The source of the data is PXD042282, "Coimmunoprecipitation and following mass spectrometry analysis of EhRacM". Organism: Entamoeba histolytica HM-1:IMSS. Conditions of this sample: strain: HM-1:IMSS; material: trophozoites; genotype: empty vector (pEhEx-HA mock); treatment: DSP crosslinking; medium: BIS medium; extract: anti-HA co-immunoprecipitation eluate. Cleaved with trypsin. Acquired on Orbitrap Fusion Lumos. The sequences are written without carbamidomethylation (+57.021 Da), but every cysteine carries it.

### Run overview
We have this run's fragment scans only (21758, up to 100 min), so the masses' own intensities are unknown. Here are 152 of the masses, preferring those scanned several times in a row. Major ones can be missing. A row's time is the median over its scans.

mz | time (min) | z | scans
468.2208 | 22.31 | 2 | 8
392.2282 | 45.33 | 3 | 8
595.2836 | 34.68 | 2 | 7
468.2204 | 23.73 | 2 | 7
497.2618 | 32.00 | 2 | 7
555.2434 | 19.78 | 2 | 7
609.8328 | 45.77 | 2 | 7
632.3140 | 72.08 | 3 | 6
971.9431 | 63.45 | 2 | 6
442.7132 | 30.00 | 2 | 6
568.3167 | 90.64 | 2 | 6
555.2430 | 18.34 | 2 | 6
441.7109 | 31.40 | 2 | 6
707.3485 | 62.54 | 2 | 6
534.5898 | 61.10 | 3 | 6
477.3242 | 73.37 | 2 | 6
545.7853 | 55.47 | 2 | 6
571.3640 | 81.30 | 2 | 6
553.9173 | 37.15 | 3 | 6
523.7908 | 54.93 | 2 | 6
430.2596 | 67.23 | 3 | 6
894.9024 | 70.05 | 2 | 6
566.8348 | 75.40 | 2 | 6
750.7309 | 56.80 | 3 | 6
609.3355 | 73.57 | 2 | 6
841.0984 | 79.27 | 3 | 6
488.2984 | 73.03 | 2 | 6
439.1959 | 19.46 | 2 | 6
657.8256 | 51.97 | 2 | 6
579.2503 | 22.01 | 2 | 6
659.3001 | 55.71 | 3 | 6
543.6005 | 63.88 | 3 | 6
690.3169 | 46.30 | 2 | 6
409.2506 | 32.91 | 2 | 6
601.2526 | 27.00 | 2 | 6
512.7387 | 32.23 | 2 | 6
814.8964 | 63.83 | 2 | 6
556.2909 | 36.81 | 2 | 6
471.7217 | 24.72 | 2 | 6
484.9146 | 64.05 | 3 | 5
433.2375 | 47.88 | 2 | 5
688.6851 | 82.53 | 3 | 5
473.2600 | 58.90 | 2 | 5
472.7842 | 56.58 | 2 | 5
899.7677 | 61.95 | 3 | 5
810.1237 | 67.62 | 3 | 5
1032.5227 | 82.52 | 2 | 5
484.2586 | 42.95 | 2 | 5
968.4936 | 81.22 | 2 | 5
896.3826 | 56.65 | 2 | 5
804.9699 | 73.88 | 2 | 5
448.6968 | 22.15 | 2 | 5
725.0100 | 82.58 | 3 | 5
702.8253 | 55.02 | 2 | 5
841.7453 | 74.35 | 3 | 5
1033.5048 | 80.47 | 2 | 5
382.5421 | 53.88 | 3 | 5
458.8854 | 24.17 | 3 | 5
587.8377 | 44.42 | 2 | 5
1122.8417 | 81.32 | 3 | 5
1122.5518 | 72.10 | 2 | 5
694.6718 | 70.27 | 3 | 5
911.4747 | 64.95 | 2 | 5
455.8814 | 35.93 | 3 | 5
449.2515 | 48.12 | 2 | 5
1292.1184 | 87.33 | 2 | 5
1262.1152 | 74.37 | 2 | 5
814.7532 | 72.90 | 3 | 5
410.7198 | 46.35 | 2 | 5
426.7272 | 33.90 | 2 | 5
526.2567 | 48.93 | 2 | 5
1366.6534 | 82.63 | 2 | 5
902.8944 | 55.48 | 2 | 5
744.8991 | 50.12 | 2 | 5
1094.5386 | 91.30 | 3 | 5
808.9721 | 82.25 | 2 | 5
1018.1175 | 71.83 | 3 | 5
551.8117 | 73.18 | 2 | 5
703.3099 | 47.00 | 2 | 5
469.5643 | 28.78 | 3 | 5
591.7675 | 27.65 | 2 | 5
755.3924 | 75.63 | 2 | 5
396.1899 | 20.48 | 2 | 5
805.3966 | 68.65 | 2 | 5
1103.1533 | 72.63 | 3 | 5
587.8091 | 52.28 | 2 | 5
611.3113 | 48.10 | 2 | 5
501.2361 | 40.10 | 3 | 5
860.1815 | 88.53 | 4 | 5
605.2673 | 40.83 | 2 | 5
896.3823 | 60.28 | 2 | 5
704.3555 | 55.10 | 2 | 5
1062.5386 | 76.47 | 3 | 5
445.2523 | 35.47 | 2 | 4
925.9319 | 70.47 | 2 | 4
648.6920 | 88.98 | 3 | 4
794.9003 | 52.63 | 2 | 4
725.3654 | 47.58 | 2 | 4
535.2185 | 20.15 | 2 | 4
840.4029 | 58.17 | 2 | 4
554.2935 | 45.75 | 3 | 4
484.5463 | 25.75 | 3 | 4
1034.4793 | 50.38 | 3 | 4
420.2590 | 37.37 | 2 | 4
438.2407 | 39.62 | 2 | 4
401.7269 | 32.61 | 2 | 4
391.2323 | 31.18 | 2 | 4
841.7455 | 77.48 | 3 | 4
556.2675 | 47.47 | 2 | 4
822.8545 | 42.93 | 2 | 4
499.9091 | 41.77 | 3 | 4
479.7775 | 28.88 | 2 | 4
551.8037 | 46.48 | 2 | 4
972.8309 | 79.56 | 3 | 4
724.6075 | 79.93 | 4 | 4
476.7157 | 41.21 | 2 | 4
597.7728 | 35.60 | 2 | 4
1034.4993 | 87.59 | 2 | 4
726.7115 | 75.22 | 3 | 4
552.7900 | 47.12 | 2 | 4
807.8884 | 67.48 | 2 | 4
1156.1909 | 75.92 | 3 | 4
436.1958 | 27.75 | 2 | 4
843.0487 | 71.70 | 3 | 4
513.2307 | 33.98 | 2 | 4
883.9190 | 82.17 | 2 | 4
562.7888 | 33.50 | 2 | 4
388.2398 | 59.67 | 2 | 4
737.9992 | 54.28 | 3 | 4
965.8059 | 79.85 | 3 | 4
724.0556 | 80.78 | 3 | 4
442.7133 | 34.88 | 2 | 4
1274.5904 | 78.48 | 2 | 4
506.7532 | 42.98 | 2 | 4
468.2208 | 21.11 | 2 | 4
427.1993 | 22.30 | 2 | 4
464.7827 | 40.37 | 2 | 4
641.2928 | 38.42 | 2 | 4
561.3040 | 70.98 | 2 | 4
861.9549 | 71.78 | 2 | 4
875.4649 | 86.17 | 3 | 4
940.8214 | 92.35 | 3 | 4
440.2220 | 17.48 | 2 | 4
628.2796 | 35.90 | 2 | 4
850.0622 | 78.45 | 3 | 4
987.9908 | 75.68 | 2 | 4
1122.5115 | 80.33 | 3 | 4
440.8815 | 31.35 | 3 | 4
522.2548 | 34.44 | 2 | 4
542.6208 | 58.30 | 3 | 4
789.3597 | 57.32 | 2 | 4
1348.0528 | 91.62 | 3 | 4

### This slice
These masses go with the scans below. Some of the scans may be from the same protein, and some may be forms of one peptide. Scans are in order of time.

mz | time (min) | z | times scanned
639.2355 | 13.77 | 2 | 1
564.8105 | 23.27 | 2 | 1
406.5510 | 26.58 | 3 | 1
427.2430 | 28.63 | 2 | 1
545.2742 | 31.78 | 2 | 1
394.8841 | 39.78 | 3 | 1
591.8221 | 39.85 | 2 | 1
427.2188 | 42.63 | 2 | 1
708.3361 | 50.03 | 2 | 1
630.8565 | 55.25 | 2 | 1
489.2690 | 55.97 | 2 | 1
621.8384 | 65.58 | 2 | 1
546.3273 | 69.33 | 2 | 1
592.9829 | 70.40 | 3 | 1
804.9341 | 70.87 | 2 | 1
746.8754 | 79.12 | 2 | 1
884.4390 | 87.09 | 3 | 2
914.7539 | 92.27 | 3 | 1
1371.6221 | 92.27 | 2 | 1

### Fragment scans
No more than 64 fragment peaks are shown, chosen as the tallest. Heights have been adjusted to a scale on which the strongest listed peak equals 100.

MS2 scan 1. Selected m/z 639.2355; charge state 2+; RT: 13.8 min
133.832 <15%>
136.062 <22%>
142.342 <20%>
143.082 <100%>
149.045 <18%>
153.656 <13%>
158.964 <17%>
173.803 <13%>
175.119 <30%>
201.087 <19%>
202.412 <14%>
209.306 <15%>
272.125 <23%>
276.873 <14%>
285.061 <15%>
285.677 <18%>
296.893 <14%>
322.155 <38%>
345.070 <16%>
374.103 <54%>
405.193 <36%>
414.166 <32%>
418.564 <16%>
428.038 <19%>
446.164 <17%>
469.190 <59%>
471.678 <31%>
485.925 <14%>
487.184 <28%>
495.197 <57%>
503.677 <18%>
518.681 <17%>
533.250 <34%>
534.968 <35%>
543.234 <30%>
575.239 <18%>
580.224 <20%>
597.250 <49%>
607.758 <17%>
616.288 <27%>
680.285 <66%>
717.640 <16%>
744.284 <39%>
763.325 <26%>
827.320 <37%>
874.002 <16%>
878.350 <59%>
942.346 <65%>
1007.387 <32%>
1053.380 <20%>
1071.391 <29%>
Proposed peptide: unassigned

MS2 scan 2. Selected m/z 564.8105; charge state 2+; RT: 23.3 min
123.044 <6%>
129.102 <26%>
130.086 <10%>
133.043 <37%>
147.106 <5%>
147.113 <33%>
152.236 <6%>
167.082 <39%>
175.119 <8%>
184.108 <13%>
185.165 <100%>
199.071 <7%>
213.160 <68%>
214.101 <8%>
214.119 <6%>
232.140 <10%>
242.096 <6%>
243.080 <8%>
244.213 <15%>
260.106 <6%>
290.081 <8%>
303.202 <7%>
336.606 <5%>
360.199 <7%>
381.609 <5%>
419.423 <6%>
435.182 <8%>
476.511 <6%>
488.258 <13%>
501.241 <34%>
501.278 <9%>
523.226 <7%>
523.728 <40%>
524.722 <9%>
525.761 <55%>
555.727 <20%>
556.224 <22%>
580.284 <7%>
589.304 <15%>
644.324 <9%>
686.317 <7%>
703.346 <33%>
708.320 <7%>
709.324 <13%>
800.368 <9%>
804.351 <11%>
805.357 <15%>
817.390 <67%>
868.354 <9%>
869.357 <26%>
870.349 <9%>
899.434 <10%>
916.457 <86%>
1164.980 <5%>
Proposed peptide: VIVNNTQQGR [99%]
Source protein: NTF2 domain-containing protein (EHI_080900, C4MAD6)
Peak labels: y1 = 175.119, a2 = 185.165, b2 = 213.160, internal VN = 214.119, y2 = 232.140, y3 = 360.199, y4 = 488.258, y5 = 589.304, y6-17 = 686.317, y6 = 703.346, y7-17 = 800.368, y7 = 817.390, y8-17 = 899.434, y8 = 916.457

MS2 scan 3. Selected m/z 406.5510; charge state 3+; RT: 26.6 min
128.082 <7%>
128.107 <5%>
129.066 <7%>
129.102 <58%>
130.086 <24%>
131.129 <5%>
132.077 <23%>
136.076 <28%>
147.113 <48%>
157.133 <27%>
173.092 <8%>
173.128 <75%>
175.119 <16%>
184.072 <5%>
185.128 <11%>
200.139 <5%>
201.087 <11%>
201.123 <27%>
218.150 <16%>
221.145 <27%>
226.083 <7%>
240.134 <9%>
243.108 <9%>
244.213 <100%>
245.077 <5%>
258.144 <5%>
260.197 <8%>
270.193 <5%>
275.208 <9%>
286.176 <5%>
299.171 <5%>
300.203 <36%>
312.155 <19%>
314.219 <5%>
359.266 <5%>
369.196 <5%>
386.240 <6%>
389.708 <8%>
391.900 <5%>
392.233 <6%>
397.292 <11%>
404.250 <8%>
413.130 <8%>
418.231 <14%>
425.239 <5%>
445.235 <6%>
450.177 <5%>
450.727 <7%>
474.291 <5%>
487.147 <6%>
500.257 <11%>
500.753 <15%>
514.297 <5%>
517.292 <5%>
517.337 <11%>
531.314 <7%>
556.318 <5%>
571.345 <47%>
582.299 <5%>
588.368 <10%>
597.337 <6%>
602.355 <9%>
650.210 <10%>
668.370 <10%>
Proposed peptide: SIQGDEAIEKK [99%]
Source protein: Eukaryotic translation initiation factor 3 subunit C N-terminal domain-containing protein (EHI_140610, C4M3N3)
Peak labels: y1-18 = 129.102, y1-17 = 130.086, y1 = 147.113, a2 = 173.128, b2 = 201.123, y2 = 275.208, y5-17^2 = 286.176, internal IQG = 299.171, b3-17 = 312.155, y3-18 = 386.240, y3 = 404.250, y8^2 = 445.235, y9-18^2 = 500.257, y9-17^2 = 500.753, y4 = 517.337, y5-17 = 571.345, y5 = 588.368

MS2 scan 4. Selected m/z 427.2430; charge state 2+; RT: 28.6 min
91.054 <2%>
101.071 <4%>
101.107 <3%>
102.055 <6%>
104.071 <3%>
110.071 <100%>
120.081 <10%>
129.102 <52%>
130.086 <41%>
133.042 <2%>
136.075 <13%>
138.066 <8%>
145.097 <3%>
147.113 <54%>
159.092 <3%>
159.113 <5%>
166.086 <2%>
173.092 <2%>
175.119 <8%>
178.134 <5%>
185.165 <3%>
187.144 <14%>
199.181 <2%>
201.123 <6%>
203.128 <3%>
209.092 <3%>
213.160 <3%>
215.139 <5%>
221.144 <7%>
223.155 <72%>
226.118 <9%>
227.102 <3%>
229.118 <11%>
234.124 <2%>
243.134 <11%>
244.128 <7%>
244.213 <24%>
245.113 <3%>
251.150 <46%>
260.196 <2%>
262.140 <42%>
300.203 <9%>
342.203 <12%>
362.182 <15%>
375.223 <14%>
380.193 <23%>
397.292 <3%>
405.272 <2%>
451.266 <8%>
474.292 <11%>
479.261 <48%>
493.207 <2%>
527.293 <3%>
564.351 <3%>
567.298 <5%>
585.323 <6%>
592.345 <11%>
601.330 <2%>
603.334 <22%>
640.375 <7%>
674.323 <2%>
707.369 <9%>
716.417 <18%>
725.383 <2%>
Proposed peptide: HIEVIDK [99%]
Source protein: Eukaryotic translation initiation factor 3 subunit C N-terminal domain-containing protein (EHI_140610, C4M3N3)
Peak labels: K immonium = 101.107, E immonium = 102.055, H immonium = 110.071, y1-18 = 129.102, y1-17 = 130.086, y1 = 147.113, internal VI-28 = 185.165, internal EV-28 = 201.123, internal VI = 213.160, internal IE-28 = 215.139, a2 = 223.155, internal EV = 229.118, internal IE = 243.134, y2-18 = 244.128, y2-17 = 245.113, b2 = 251.150, y2 = 262.140, internal IEV = 342.203, b3-18 = 362.182, y3 = 375.223, b3 = 380.193, a4 = 451.266, y4 = 474.292, b4 = 479.261, a5 = 564.351, y5-18 = 585.323, b5 = 592.345, y5 = 603.334, b6 = 707.369, y6 = 716.417

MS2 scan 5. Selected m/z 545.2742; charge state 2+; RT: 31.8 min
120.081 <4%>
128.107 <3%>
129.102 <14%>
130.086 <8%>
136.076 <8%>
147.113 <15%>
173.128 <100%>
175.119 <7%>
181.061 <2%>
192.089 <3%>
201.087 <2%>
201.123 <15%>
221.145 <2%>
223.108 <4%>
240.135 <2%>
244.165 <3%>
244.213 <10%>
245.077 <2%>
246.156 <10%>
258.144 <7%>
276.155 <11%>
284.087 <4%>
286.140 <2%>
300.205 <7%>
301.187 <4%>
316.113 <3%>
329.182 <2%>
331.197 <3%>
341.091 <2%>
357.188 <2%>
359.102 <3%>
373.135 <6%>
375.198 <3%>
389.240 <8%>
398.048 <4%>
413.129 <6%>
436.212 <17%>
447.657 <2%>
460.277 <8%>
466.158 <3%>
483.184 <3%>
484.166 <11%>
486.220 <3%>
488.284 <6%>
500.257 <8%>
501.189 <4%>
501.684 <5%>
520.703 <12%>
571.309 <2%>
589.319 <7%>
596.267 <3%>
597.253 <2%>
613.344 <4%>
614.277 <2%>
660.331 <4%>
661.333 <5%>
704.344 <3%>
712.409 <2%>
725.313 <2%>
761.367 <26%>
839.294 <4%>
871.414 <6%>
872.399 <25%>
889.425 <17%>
Relative to scan 3, this peptide measures about 128.10 Da lighter. The peaks in common include scan 3's b2 and y1. Shifted by that mass: that scan's y3 to 276.155 (y2 here), y4 to 389.240 (y3 here), y5 to 460.277 (y4 here).
Proposed peptide: SIQGDEAIEK [99%]
Source protein: Eukaryotic translation initiation factor 3 subunit C N-terminal domain-containing protein (EHI_140610, C4M3N3)
Peak labels: y1-18 = 129.102, y1-17 = 130.086, y1 = 147.113, a2 = 173.128, internal EA = 201.087, b2 = 201.123, internal DE = 245.077, y2-18 = 258.144, y2 = 276.155, a3 = 301.187, internal DEA = 316.113, b3 = 329.182, internal GDEA = 373.135, y3 = 389.240, y8-18^2 = 436.212, y4 = 460.277, y5-18 = 571.309, y5 = 589.319, y6 = 704.344, y7 = 761.367, y8-18 = 871.414, y8-17 = 872.399, y8 = 889.425

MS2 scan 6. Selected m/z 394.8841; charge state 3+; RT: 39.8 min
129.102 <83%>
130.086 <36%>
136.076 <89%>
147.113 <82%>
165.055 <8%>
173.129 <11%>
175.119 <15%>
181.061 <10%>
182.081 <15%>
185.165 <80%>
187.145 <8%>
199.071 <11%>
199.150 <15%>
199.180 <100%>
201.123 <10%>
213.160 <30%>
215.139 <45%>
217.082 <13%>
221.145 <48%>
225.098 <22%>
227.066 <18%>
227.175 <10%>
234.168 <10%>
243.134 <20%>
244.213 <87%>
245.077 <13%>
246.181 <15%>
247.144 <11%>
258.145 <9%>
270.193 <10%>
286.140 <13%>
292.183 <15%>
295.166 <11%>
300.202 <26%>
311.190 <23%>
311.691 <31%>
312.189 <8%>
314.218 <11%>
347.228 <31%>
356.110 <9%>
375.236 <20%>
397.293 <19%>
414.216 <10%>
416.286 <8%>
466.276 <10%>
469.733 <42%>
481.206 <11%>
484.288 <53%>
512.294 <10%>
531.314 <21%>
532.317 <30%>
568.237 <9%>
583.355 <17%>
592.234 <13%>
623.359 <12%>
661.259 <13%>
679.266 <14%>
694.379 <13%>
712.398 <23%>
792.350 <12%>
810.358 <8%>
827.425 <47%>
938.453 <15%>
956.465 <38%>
Proposed peptide: IIEDEVHSLK [99%]
Source protein: Eukaryotic translation initiation factor 3 subunit C N-terminal domain-containing protein (EHI_140610, C4M3N3)
Peak labels: y1-18 = 129.102, y1-17 = 130.086, y1 = 147.113, a2 = 199.180, b2 = 227.175, y5^2 = 292.183, y3 = 347.228, y7^2 = 414.216, y4-18 = 466.276, y8-18^2 = 469.733, internal DEVH = 481.206, y4 = 484.288, y5 = 583.355, y6 = 712.398, y7 = 827.425, y8-18 = 938.453, y8 = 956.465

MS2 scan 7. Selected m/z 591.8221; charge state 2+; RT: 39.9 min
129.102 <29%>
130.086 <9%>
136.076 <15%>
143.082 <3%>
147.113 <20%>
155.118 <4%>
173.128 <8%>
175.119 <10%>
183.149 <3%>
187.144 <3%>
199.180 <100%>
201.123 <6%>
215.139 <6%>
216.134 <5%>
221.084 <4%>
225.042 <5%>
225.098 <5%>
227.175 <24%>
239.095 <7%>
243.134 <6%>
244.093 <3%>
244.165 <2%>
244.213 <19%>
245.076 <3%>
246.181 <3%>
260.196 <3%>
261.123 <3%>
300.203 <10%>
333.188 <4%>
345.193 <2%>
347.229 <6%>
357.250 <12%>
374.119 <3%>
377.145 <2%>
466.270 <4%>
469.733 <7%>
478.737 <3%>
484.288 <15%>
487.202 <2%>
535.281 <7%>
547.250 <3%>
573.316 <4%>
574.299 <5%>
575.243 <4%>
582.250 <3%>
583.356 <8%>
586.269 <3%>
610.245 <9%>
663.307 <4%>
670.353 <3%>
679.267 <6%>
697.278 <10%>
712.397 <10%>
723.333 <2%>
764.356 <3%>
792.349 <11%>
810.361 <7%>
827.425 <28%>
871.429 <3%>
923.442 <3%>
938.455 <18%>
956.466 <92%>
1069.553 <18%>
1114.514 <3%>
Same neutral mass as scan 6, in a different charge state and at about the same time. Recurring here: scan 6's b2, y1, y3, y4, y5, y6, y7 and y8.
Proposed peptide: IIEDEVHSLK [99%]
Source protein: Eukaryotic translation initiation factor 3 subunit C N-terminal domain-containing protein (EHI_140610, C4M3N3)
Peak labels: y1-18 = 129.102, y1-17 = 130.086, y1 = 147.113, internal SL-28 = 173.128, a2 = 199.180, internal SL = 201.123, internal IE-28 = 215.139, internal HS = 225.098, b2 = 227.175, internal IE = 243.134, internal ED = 245.076, y2 = 260.196, y3 = 347.229, internal EDE = 374.119, y8-18^2 = 469.733, y8^2 = 478.737, y4 = 484.288, internal IEDE = 487.202, y9^2 = 535.281, y5 = 583.356, y6 = 712.397, y7 = 827.425, b8 = 923.442, y8-18 = 938.455, y8 = 956.466, y9 = 1069.553

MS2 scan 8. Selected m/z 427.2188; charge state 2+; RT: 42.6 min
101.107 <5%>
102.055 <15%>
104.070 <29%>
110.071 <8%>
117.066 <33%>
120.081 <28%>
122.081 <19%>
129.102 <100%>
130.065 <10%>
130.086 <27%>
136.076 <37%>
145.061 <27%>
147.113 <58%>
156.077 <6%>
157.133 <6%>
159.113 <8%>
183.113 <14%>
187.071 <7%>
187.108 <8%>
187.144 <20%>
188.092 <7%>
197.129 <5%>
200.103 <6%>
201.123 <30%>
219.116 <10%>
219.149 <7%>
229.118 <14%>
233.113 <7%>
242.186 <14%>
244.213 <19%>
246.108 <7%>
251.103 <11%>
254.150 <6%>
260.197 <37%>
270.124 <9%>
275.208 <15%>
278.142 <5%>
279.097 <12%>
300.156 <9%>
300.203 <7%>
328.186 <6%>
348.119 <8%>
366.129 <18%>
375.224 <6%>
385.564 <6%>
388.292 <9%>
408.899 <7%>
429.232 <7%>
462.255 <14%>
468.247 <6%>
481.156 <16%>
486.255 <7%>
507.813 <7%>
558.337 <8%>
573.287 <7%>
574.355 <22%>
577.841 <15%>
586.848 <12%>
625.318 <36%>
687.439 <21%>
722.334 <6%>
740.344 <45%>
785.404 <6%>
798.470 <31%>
Proposed peptide: LDYSDIK [99%]
Source protein: Eukaryotic translation initiation factor 3 subunit C N-terminal domain-containing protein (EHI_140610, C4M3N3)
Peak labels: K immonium = 101.107, y1-18 = 129.102, y1-17 = 130.086, Y immonium = 136.076, y1 = 147.113, a2 = 201.123, b2 = 229.118, y2-18 = 242.186, y2 = 260.197, internal DYS-18 = 348.119, internal DYS = 366.129, y3 = 375.224, y4 = 462.255, internal DYSD = 481.156, y5 = 625.318, y6-18 = 722.334, y6 = 740.344

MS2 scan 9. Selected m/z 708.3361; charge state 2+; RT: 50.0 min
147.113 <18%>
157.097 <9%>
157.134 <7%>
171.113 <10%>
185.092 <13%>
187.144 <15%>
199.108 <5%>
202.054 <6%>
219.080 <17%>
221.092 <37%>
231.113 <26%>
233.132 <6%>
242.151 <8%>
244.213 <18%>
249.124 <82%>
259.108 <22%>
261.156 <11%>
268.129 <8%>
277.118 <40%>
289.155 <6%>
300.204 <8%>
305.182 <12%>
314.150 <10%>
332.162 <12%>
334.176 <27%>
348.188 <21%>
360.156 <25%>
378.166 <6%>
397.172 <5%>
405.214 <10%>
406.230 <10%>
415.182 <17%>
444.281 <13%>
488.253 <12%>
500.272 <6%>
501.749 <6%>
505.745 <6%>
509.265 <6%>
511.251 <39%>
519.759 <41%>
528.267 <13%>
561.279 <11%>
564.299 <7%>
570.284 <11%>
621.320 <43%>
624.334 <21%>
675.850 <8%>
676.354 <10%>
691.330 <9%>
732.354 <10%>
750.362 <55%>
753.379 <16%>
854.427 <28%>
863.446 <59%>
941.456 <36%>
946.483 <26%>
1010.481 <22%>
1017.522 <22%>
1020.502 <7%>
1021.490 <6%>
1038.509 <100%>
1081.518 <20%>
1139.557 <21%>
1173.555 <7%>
Proposed peptide: EFTPSTEIYSNK [99%]
Source protein: Eukaryotic translation initiation factor 3 subunit C N-terminal domain-containing protein (EHI_140610, C4M3N3)
Peak labels: y1 = 147.113, internal PS-28 = 157.097, internal TP-28 = 171.113, internal PS = 185.092, internal TP = 199.108, a2 = 249.124, b2-18 = 259.108, y2 = 261.156, b2 = 277.118, y3 = 348.188, b3-18 = 360.156, b3 = 378.166, internal PSTE = 415.182, y4 = 511.251, y9^2 = 519.759, internal PSTEI = 528.267, y10-18^2 = 561.279, y10^2 = 570.284, y5 = 624.334, internal PSTEIY = 691.330, y6 = 753.379, y7 = 854.427, y8 = 941.456, y9-18 = 1020.502, y9-17 = 1021.490, y9 = 1038.509, y10 = 1139.557
Looks chimeric with: YGLAM(+15.99)IEGGTTGTK [z=2] - b2 = 221.092, y3 = 305.182, b3 = 334.176, b4 = 405.214, y4 = 406.230, y6 = 564.299, y7 = 621.320, y8 = 750.362, y9 = 863.446, y10 = 1010.481, y11 = 1081.518

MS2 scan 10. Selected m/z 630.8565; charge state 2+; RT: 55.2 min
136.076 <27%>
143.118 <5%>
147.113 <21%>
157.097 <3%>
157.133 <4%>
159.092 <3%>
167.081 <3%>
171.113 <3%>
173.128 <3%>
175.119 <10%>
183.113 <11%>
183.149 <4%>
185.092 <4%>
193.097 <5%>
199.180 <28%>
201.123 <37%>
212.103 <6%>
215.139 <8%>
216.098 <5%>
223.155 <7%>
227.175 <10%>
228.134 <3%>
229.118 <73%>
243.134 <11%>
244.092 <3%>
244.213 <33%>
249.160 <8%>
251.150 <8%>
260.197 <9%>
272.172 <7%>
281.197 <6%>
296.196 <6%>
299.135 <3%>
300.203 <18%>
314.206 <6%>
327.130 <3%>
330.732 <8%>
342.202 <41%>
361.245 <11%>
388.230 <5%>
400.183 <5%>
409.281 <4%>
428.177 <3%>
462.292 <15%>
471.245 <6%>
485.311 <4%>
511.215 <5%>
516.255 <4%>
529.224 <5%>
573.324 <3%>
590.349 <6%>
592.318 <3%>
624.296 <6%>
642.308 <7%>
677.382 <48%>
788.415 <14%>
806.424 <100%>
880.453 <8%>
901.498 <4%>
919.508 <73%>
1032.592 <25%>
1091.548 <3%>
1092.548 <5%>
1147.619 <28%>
Proposed peptide: IDIIESQTTLK [99%]
Source protein: Eukaryotic translation initiation factor 3 subunit C N-terminal domain-containing protein (EHI_140610, C4M3N3)
Peak labels: y1 = 147.113, internal II-28 = 199.180, a2 = 201.123, internal TL = 215.139, internal SQ = 216.098, internal II = 227.175, b2 = 229.118, internal IE = 243.134, y2 = 260.197, a3 = 314.206, b3 = 342.202, y3 = 361.245, y4 = 462.292, internal DIIE = 471.245, y5-17 = 573.324, y5 = 590.349, y6 = 677.382, y7-18 = 788.415, y7 = 806.424, y8-18 = 901.498, y8 = 919.508, y9 = 1032.592, y10 = 1147.619

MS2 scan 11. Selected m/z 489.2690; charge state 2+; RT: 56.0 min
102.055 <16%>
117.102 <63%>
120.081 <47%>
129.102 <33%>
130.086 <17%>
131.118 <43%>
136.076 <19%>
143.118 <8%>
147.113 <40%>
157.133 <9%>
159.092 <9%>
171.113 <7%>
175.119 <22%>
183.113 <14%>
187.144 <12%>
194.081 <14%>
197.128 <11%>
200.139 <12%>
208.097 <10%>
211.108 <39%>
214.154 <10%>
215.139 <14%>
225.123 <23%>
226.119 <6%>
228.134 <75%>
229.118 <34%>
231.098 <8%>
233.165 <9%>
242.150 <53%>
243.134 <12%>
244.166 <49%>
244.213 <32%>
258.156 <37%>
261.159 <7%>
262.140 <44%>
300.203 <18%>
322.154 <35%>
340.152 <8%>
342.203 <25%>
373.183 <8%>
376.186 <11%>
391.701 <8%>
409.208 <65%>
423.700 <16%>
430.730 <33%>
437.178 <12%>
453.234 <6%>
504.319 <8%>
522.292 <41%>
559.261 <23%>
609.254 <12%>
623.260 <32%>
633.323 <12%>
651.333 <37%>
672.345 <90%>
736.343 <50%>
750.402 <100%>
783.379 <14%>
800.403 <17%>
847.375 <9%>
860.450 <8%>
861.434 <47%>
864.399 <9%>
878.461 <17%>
Proposed peptide: VQVELFDK [99%]
Source protein: Eukaryotic translation initiation factor 3 subunit C N-terminal domain-containing protein (EHI_140610, C4M3N3)
Peak labels: E immonium = 102.055, F immonium = 120.081, y1-18 = 129.102, y1-17 = 130.086, y1 = 147.113, a2 = 200.139, b2-17 = 211.108, b2 = 228.134, y2 = 262.140, internal VEL = 342.203, internal LFD = 376.186, y3 = 409.208, y7-18^2 = 430.730, y4 = 522.292, y5-18 = 633.323, y5 = 651.333, y6 = 750.402, y7-18 = 860.450, y7-17 = 861.434, y7 = 878.461
Looks chimeric with: IQLWDM(+15.99)R [z=2] - y1 = 175.119, b2 = 242.150, y2 = 322.154, y3 = 437.178, y4 = 623.260, y5 = 736.343, y6 = 864.399

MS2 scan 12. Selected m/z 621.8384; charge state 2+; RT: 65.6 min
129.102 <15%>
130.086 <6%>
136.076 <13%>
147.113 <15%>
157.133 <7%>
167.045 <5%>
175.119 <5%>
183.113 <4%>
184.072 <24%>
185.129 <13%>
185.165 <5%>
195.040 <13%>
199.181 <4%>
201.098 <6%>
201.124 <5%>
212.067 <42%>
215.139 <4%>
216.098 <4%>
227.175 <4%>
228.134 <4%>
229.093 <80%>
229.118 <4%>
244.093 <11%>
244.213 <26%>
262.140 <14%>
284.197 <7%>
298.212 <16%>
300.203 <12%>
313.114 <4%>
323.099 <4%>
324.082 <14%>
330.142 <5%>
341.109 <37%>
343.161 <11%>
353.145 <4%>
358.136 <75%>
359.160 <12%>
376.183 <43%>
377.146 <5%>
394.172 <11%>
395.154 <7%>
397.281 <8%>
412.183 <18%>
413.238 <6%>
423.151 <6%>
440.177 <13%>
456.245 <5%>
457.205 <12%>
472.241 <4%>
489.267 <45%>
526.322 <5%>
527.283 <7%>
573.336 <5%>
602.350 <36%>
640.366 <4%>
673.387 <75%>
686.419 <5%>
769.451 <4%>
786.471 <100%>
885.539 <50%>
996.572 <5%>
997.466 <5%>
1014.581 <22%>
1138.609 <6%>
Proposed peptide: NNEVIALLNDK [99%]
Source protein: Eukaryotic translation initiation factor 3 subunit C N-terminal domain-containing protein (EHI_140610, C4M3N3)
Peak labels: y1-18 = 129.102, y1-17 = 130.086, y1 = 147.113, internal IA-28 = 157.133, internal IA = 185.129, internal LL-28 = 199.181, a2 = 201.098, internal EV-28 = 201.124, b2-17 = 212.067, internal NE-28 = 216.098, internal LL = 227.175, internal LN = 228.134, b2 = 229.093, internal EV = 229.118, internal NE = 244.093, y2 = 262.140, internal VIA = 284.197, internal IAL = 298.212, a3 = 330.142, b3-17 = 341.109, internal NEV = 343.161, b3 = 358.136, y3-17 = 359.160, y3 = 376.183, internal VIAL = 397.281, internal EVIA = 413.238, b4-17 = 440.177, internal NEVI = 456.245, b4 = 457.205, y4-17 = 472.241, y4 = 489.267, y5 = 602.350, y6 = 673.387, y7-17 = 769.451, y7 = 786.471, y8 = 885.539, y9-18 = 996.572, y9 = 1014.581

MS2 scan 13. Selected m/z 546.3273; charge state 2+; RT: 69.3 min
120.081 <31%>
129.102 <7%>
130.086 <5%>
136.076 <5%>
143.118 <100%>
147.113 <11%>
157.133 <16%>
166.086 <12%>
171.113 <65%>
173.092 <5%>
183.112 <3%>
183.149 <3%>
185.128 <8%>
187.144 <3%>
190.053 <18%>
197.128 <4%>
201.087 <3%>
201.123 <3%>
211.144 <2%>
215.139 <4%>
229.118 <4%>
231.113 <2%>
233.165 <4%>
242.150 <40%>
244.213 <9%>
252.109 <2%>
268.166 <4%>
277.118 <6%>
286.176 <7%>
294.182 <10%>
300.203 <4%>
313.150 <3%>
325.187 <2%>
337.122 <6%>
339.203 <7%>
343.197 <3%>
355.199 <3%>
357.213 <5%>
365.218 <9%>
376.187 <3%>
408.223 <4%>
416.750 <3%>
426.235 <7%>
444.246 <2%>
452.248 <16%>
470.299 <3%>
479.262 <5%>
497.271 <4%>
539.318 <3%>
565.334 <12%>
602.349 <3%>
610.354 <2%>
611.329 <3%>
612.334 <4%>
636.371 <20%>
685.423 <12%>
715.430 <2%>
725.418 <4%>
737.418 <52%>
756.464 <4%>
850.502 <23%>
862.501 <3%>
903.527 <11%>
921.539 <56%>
Proposed peptide: AVALTALSAFK [99%]
Source protein: Eukaryotic translation initiation factor 3 subunit C N-terminal domain-containing protein (EHI_140610, C4M3N3)
Peak labels: F immonium = 120.081, y1-18 = 129.102, y1-17 = 130.086, a2 = 143.118, y1 = 147.113, internal AL-28 = 157.133, b2 = 171.113, internal TA = 173.092, internal LS-18 = 183.112, internal AL = 185.128, internal LT-28 = 187.144, internal LT-18 = 197.128, internal LS = 201.123, internal LT = 215.139, b3 = 242.150, internal ALT-18 = 268.166, internal ALT = 286.176, y2 = 294.182, internal ALSA = 343.197, internal ALTA = 357.213, y3 = 365.218, y8-18^2 = 416.750, y4 = 452.248, y5 = 565.334, y6 = 636.371, y7 = 737.418, y8 = 850.502, y9-18 = 903.527, y9 = 921.539

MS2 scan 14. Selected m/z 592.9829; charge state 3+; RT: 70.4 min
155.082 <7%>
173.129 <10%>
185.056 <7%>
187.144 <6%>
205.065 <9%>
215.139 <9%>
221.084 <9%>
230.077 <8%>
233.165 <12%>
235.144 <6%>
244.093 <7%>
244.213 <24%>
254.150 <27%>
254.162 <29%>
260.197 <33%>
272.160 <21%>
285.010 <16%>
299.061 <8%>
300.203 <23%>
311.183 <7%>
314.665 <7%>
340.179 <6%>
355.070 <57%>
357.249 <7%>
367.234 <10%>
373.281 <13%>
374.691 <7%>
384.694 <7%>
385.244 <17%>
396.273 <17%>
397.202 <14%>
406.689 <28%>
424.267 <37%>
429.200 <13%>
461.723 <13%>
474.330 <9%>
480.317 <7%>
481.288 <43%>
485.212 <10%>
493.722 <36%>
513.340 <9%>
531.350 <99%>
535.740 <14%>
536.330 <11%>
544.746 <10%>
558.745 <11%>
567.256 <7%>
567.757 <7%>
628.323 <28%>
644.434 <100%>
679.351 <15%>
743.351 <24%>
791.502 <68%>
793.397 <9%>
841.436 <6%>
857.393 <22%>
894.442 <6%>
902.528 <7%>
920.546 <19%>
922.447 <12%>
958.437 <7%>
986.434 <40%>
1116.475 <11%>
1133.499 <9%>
Proposed peptide: RPGIGM(+15.99)DNEFLGTLLK [99%]
Source protein: Eukaryotic translation initiation factor 3 subunit C N-terminal domain-containing protein (EHI_140610, C4M3N3)
Peak labels: internal PG = 155.082, y3^2 = 187.144, internal GM(+15.99) = 205.065, internal TL = 215.139, internal DN = 230.077, internal NE = 244.093, internal LGT-18 = 254.150, b2 = 254.162, y2 = 260.197, internal LGT = 272.160, b3 = 311.183, b6^2 = 314.665, y3 = 373.281, internal LGTL = 385.244, a4 = 396.273, b4 = 424.267, b8^2 = 429.200, y4 = 474.330, b5 = 481.288, b9-17^2 = 485.212, b9^2 = 493.722, y5-18 = 513.340, y5 = 531.350, b10-17^2 = 558.745, b10^2 = 567.256, b10^2 M+1 = 567.757, b6 = 628.323, y6 = 644.434, b7-64 = 679.351, b7 = 743.351, y7 = 791.502, b8-64 = 793.397, b8 = 857.393, y8-18 = 902.528, y8 = 920.546, a9 = 958.437, b9 = 986.434, b10-17 = 1116.475, b10 = 1133.499

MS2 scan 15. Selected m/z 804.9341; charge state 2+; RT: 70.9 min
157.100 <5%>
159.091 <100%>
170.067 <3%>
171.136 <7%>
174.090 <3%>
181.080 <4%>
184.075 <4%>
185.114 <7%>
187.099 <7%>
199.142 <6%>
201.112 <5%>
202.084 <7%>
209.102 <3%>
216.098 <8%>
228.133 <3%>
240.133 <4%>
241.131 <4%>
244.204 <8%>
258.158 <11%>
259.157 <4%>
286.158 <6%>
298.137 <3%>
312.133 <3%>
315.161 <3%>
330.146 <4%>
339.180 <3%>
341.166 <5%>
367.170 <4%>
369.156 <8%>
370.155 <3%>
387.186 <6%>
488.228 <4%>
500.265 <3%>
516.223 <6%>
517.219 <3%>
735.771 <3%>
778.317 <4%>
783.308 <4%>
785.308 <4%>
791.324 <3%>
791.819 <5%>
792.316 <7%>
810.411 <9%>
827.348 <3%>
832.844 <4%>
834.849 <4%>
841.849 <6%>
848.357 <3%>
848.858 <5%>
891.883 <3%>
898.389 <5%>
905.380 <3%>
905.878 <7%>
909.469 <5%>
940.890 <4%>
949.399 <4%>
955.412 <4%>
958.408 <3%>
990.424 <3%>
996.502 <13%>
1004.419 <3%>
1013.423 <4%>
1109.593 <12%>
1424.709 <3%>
Proposed peptide: IASDILSVSITNYGR [90%]
Source protein: Eukaryotic translation initiation factor 3 subunit C N-terminal domain-containing protein (EHI_140610, C4M3N3)
Peak labels: b4 = 387.186, b5 = 500.265, y7 = 810.411, y8 = 909.469, y9 = 996.502, y10 = 1109.593, y13 = 1424.709

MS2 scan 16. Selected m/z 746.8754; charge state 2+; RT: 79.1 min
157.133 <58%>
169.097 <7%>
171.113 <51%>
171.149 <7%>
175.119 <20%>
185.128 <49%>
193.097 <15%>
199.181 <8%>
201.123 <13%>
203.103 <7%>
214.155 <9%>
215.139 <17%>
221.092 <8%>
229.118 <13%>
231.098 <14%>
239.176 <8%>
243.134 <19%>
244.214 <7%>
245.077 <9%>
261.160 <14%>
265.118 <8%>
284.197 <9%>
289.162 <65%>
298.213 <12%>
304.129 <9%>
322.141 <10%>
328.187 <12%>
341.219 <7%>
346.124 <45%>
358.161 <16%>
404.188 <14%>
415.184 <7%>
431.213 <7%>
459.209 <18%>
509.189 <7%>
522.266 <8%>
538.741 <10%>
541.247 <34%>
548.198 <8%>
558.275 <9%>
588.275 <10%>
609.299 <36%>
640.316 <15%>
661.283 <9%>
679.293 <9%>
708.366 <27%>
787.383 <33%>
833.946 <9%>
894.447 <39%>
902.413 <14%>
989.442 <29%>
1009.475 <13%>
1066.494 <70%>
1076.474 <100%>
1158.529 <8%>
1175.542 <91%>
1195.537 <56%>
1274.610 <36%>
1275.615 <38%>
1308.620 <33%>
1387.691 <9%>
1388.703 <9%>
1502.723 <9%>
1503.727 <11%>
Proposed peptide: AILEGDWVSAFER [99%]
Source protein: Eukaryotic translation initiation factor 3 subunit C N-terminal domain-containing protein (EHI_140610, C4M3N3)
Peak labels: a2 = 157.133, y1 = 175.119, b2 = 185.128, b3 = 298.213, internal LEGD = 415.184, y4 = 522.266, y5 = 609.299, y6 = 708.366, y7 = 894.447, y8 = 1009.475, y9 = 1066.494, y10 = 1195.537, y11 = 1308.620
Looks chimeric with: GILGYTEDLVVSSDFVHDNR [z=3] - b2 = 171.113, b3 = 284.197, y2 = 289.162, b4 = 341.219, y3 = 404.188, y4 = 541.247, y5 = 640.316, y6 = 787.383, y7 = 902.413, y8 = 989.442, y9 = 1076.474, y10 = 1175.542, y11 = 1274.610, y12 = 1387.691, y13 = 1502.723

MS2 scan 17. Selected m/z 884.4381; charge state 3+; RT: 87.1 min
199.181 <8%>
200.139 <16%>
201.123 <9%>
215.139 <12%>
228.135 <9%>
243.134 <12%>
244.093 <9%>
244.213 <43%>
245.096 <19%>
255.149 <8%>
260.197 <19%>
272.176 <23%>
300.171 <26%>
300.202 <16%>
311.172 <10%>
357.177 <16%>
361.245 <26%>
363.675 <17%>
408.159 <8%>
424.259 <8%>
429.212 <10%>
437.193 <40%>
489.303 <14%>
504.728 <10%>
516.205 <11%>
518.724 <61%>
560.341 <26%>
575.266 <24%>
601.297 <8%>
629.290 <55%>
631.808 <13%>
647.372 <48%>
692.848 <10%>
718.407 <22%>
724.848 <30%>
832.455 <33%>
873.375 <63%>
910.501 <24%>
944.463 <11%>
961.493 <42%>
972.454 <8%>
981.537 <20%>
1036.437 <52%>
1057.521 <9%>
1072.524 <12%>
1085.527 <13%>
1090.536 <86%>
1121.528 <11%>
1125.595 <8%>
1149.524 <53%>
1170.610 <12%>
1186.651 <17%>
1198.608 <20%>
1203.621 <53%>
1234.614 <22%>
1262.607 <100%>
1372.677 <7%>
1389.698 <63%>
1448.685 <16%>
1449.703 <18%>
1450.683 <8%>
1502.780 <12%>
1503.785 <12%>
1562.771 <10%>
Proposed peptide: DRDELPM(+15.99)YLIWLEENASAQTLK [99%]
Source protein: Eukaryotic translation initiation factor 3 subunit C N-terminal domain-containing protein (EHI_140610, C4M3N3)
Peak labels: internal TL = 215.139, internal EL = 243.134, internal EN = 244.093, internal PM(+15.99) = 245.096, y2 = 260.197, internal IW-28 = 272.176, internal IW = 300.171, y3 = 361.245, b6^2 = 363.675, internal PM(+15.99)Y = 408.159, internal WLE = 429.212, b7^2 = 437.193, y4 = 489.303, b4 = 516.205, b8^2 = 518.724, y5 = 560.341, b9^2 = 575.266, a5 = 601.297, b5 = 629.290, b10^2 = 631.808, y6 = 647.372, y7 = 718.407, b11^2 = 724.848, y8 = 832.455, b7 = 873.375, y9-17 = 944.463, y9 = 961.493, b8 = 1036.437, y10-18 = 1072.524, b9-64 = 1085.527, y10 = 1090.536, a9 = 1121.528, b9 = 1149.524, b10-64 = 1198.608, y11 = 1203.621, a10 = 1234.614, b10 = 1262.607, y12-17 = 1372.677, y12 = 1389.698, b11 = 1448.685, y13 = 1502.780, y13 M+1 = 1503.785

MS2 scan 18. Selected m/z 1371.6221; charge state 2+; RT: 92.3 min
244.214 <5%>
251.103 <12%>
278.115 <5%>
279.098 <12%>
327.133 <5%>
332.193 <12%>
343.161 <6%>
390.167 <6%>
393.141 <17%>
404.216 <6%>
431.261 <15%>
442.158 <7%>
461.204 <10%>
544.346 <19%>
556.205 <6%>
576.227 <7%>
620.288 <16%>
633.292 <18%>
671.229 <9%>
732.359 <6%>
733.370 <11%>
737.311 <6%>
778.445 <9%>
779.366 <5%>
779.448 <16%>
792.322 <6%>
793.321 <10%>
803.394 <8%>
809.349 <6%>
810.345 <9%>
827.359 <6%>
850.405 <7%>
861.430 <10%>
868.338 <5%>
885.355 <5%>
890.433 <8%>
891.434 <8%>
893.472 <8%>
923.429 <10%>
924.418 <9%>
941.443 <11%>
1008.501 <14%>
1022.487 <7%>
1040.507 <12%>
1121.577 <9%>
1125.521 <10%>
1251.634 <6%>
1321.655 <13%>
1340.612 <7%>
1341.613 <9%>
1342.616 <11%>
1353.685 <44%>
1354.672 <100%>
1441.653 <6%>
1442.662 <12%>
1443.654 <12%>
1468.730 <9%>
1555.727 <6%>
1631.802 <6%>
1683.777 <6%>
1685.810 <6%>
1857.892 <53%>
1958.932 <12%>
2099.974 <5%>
Proposed peptide: DYYNDLTPEYFAELFQISEDAAK [99%]
Source protein: Eukaryotic translation initiation factor 3 subunit C N-terminal domain-containing protein (EHI_140610, C4M3N3)
Peak labels: a2 = 251.103, b2 = 279.098, internal NDL = 343.161, internal PEY = 390.167, internal YND = 393.141, y4 = 404.216, b3 = 442.158, b4 = 556.205, y6 = 620.288, b5 = 671.229, y7 = 733.370, internal PEYFAE = 737.311, y8 = 861.430, b7-17 = 868.338, b7 = 885.355, y9 = 1008.501, y10 = 1121.577, y12 = 1321.655, y13 = 1468.730, y14 = 1631.802, y16 = 1857.892, y17 = 1958.932

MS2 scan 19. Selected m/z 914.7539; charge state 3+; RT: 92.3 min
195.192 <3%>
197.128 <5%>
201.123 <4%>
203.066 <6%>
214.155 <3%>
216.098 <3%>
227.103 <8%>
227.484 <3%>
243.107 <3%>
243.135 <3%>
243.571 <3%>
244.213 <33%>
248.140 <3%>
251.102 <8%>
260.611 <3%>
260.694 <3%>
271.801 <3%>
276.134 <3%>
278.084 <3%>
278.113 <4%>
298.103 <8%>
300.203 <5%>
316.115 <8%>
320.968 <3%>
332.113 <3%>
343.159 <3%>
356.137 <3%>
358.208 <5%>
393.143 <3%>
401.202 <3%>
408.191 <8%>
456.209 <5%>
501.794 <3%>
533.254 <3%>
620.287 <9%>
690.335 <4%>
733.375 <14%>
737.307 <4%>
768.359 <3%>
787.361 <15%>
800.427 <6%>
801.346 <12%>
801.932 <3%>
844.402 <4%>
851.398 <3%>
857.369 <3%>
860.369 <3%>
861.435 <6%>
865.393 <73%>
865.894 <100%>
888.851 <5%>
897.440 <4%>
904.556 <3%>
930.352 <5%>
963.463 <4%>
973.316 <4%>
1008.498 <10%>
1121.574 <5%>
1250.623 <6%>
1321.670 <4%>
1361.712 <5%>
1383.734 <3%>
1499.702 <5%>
The same neutral mass as scan 18, at another charge and at about the same time. Recurring here: that scan's y6, y7, y8, y9, y10 and y12.
Proposed peptide: DYYNDLTPEYFAELFQISEDAAK [90%]
Source protein: Eukaryotic translation initiation factor 3 subunit C N-terminal domain-containing protein (EHI_140610, C4M3N3)
Peak labels: y2-17 = 201.123, a2 = 251.102, y5 = 533.254, y6 = 620.287, y7 = 733.375, y8-17 = 844.402, y8 = 861.435, y9 = 1008.498, y10 = 1121.574, y11 = 1250.623, y12 = 1321.670

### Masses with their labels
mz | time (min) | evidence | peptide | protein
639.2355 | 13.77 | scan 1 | unassigned | -
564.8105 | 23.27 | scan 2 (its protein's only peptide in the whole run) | VIVNNTQQGR | NTF2 domain-containing protein (C4MAD6) (rests on one peptide)
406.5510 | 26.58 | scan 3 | SIQGDEAIEKK | Eukaryotic translation initiation factor 3 subunit C N-terminal domain-containing protein (C4M3N3)
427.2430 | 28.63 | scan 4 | HIEVIDK | Eukaryotic translation initiation factor 3 subunit C N-terminal domain-containing protein (C4M3N3)
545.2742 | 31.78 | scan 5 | SIQGDEAIEK | Eukaryotic translation initiation factor 3 subunit C N-terminal domain-containing protein (C4M3N3)
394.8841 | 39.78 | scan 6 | IIEDEVHSLK | Eukaryotic translation initiation factor 3 subunit C N-terminal domain-containing protein (C4M3N3)
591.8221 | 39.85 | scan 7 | IIEDEVHSLK | Eukaryotic translation initiation factor 3 subunit C N-terminal domain-containing protein (C4M3N3)
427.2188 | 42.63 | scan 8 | LDYSDIK | Eukaryotic translation initiation factor 3 subunit C N-terminal domain-containing protein (C4M3N3)
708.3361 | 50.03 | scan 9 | EFTPSTEIYSNK | Eukaryotic translation initiation factor 3 subunit C N-terminal domain-containing protein (C4M3N3)
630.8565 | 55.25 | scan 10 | IDIIESQTTLK | Eukaryotic translation initiation factor 3 subunit C N-terminal domain-containing protein (C4M3N3)
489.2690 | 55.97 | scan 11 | VQVELFDK | Eukaryotic translation initiation factor 3 subunit C N-terminal domain-containing protein (C4M3N3)
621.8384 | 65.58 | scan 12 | NNEVIALLNDK | Eukaryotic translation initiation factor 3 subunit C N-terminal domain-containing protein (C4M3N3)
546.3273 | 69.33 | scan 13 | AVALTALSAFK | Eukaryotic translation initiation factor 3 subunit C N-terminal domain-containing protein (C4M3N3)
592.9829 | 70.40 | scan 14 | RPGIGM(+15.99)DNEFLGTLLK | Eukaryotic translation initiation factor 3 subunit C N-terminal domain-containing protein (C4M3N3)
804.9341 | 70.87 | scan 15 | IASDILSVSITNYGR | Eukaryotic translation initiation factor 3 subunit C N-terminal domain-containing protein (C4M3N3)
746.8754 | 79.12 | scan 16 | AILEGDWVSAFER | Eukaryotic translation initiation factor 3 subunit C N-terminal domain-containing protein (C4M3N3)
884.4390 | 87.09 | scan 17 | DRDELPM(+15.99)YLIWLEENASAQTLK | Eukaryotic translation initiation factor 3 subunit C N-terminal domain-containing protein (C4M3N3)
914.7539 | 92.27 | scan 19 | DYYNDLTPEYFAELFQISEDAAK | Eukaryotic translation initiation factor 3 subunit C N-terminal domain-containing protein (C4M3N3)
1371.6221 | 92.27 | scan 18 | DYYNDLTPEYFAELFQISEDAAK | Eukaryotic translation initiation factor 3 subunit C N-terminal domain-containing protein (C4M3N3)

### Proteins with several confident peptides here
- Scans 3, 4, 5, 6, 7, 8, 9, 10, 11, 12, 13, 14, 15, 16, 17, 18 and 19: 15 peptides of Eukaryotic translation initiation factor 3 subunit C N-terminal domain-containing protein (EHI_140610, C4M3N3). These scans cover residues 162-187, 192-213, 216-230, 233-248, 259-269, 282-303, 433-443, 541-571 and 588-610 of its 614 residues.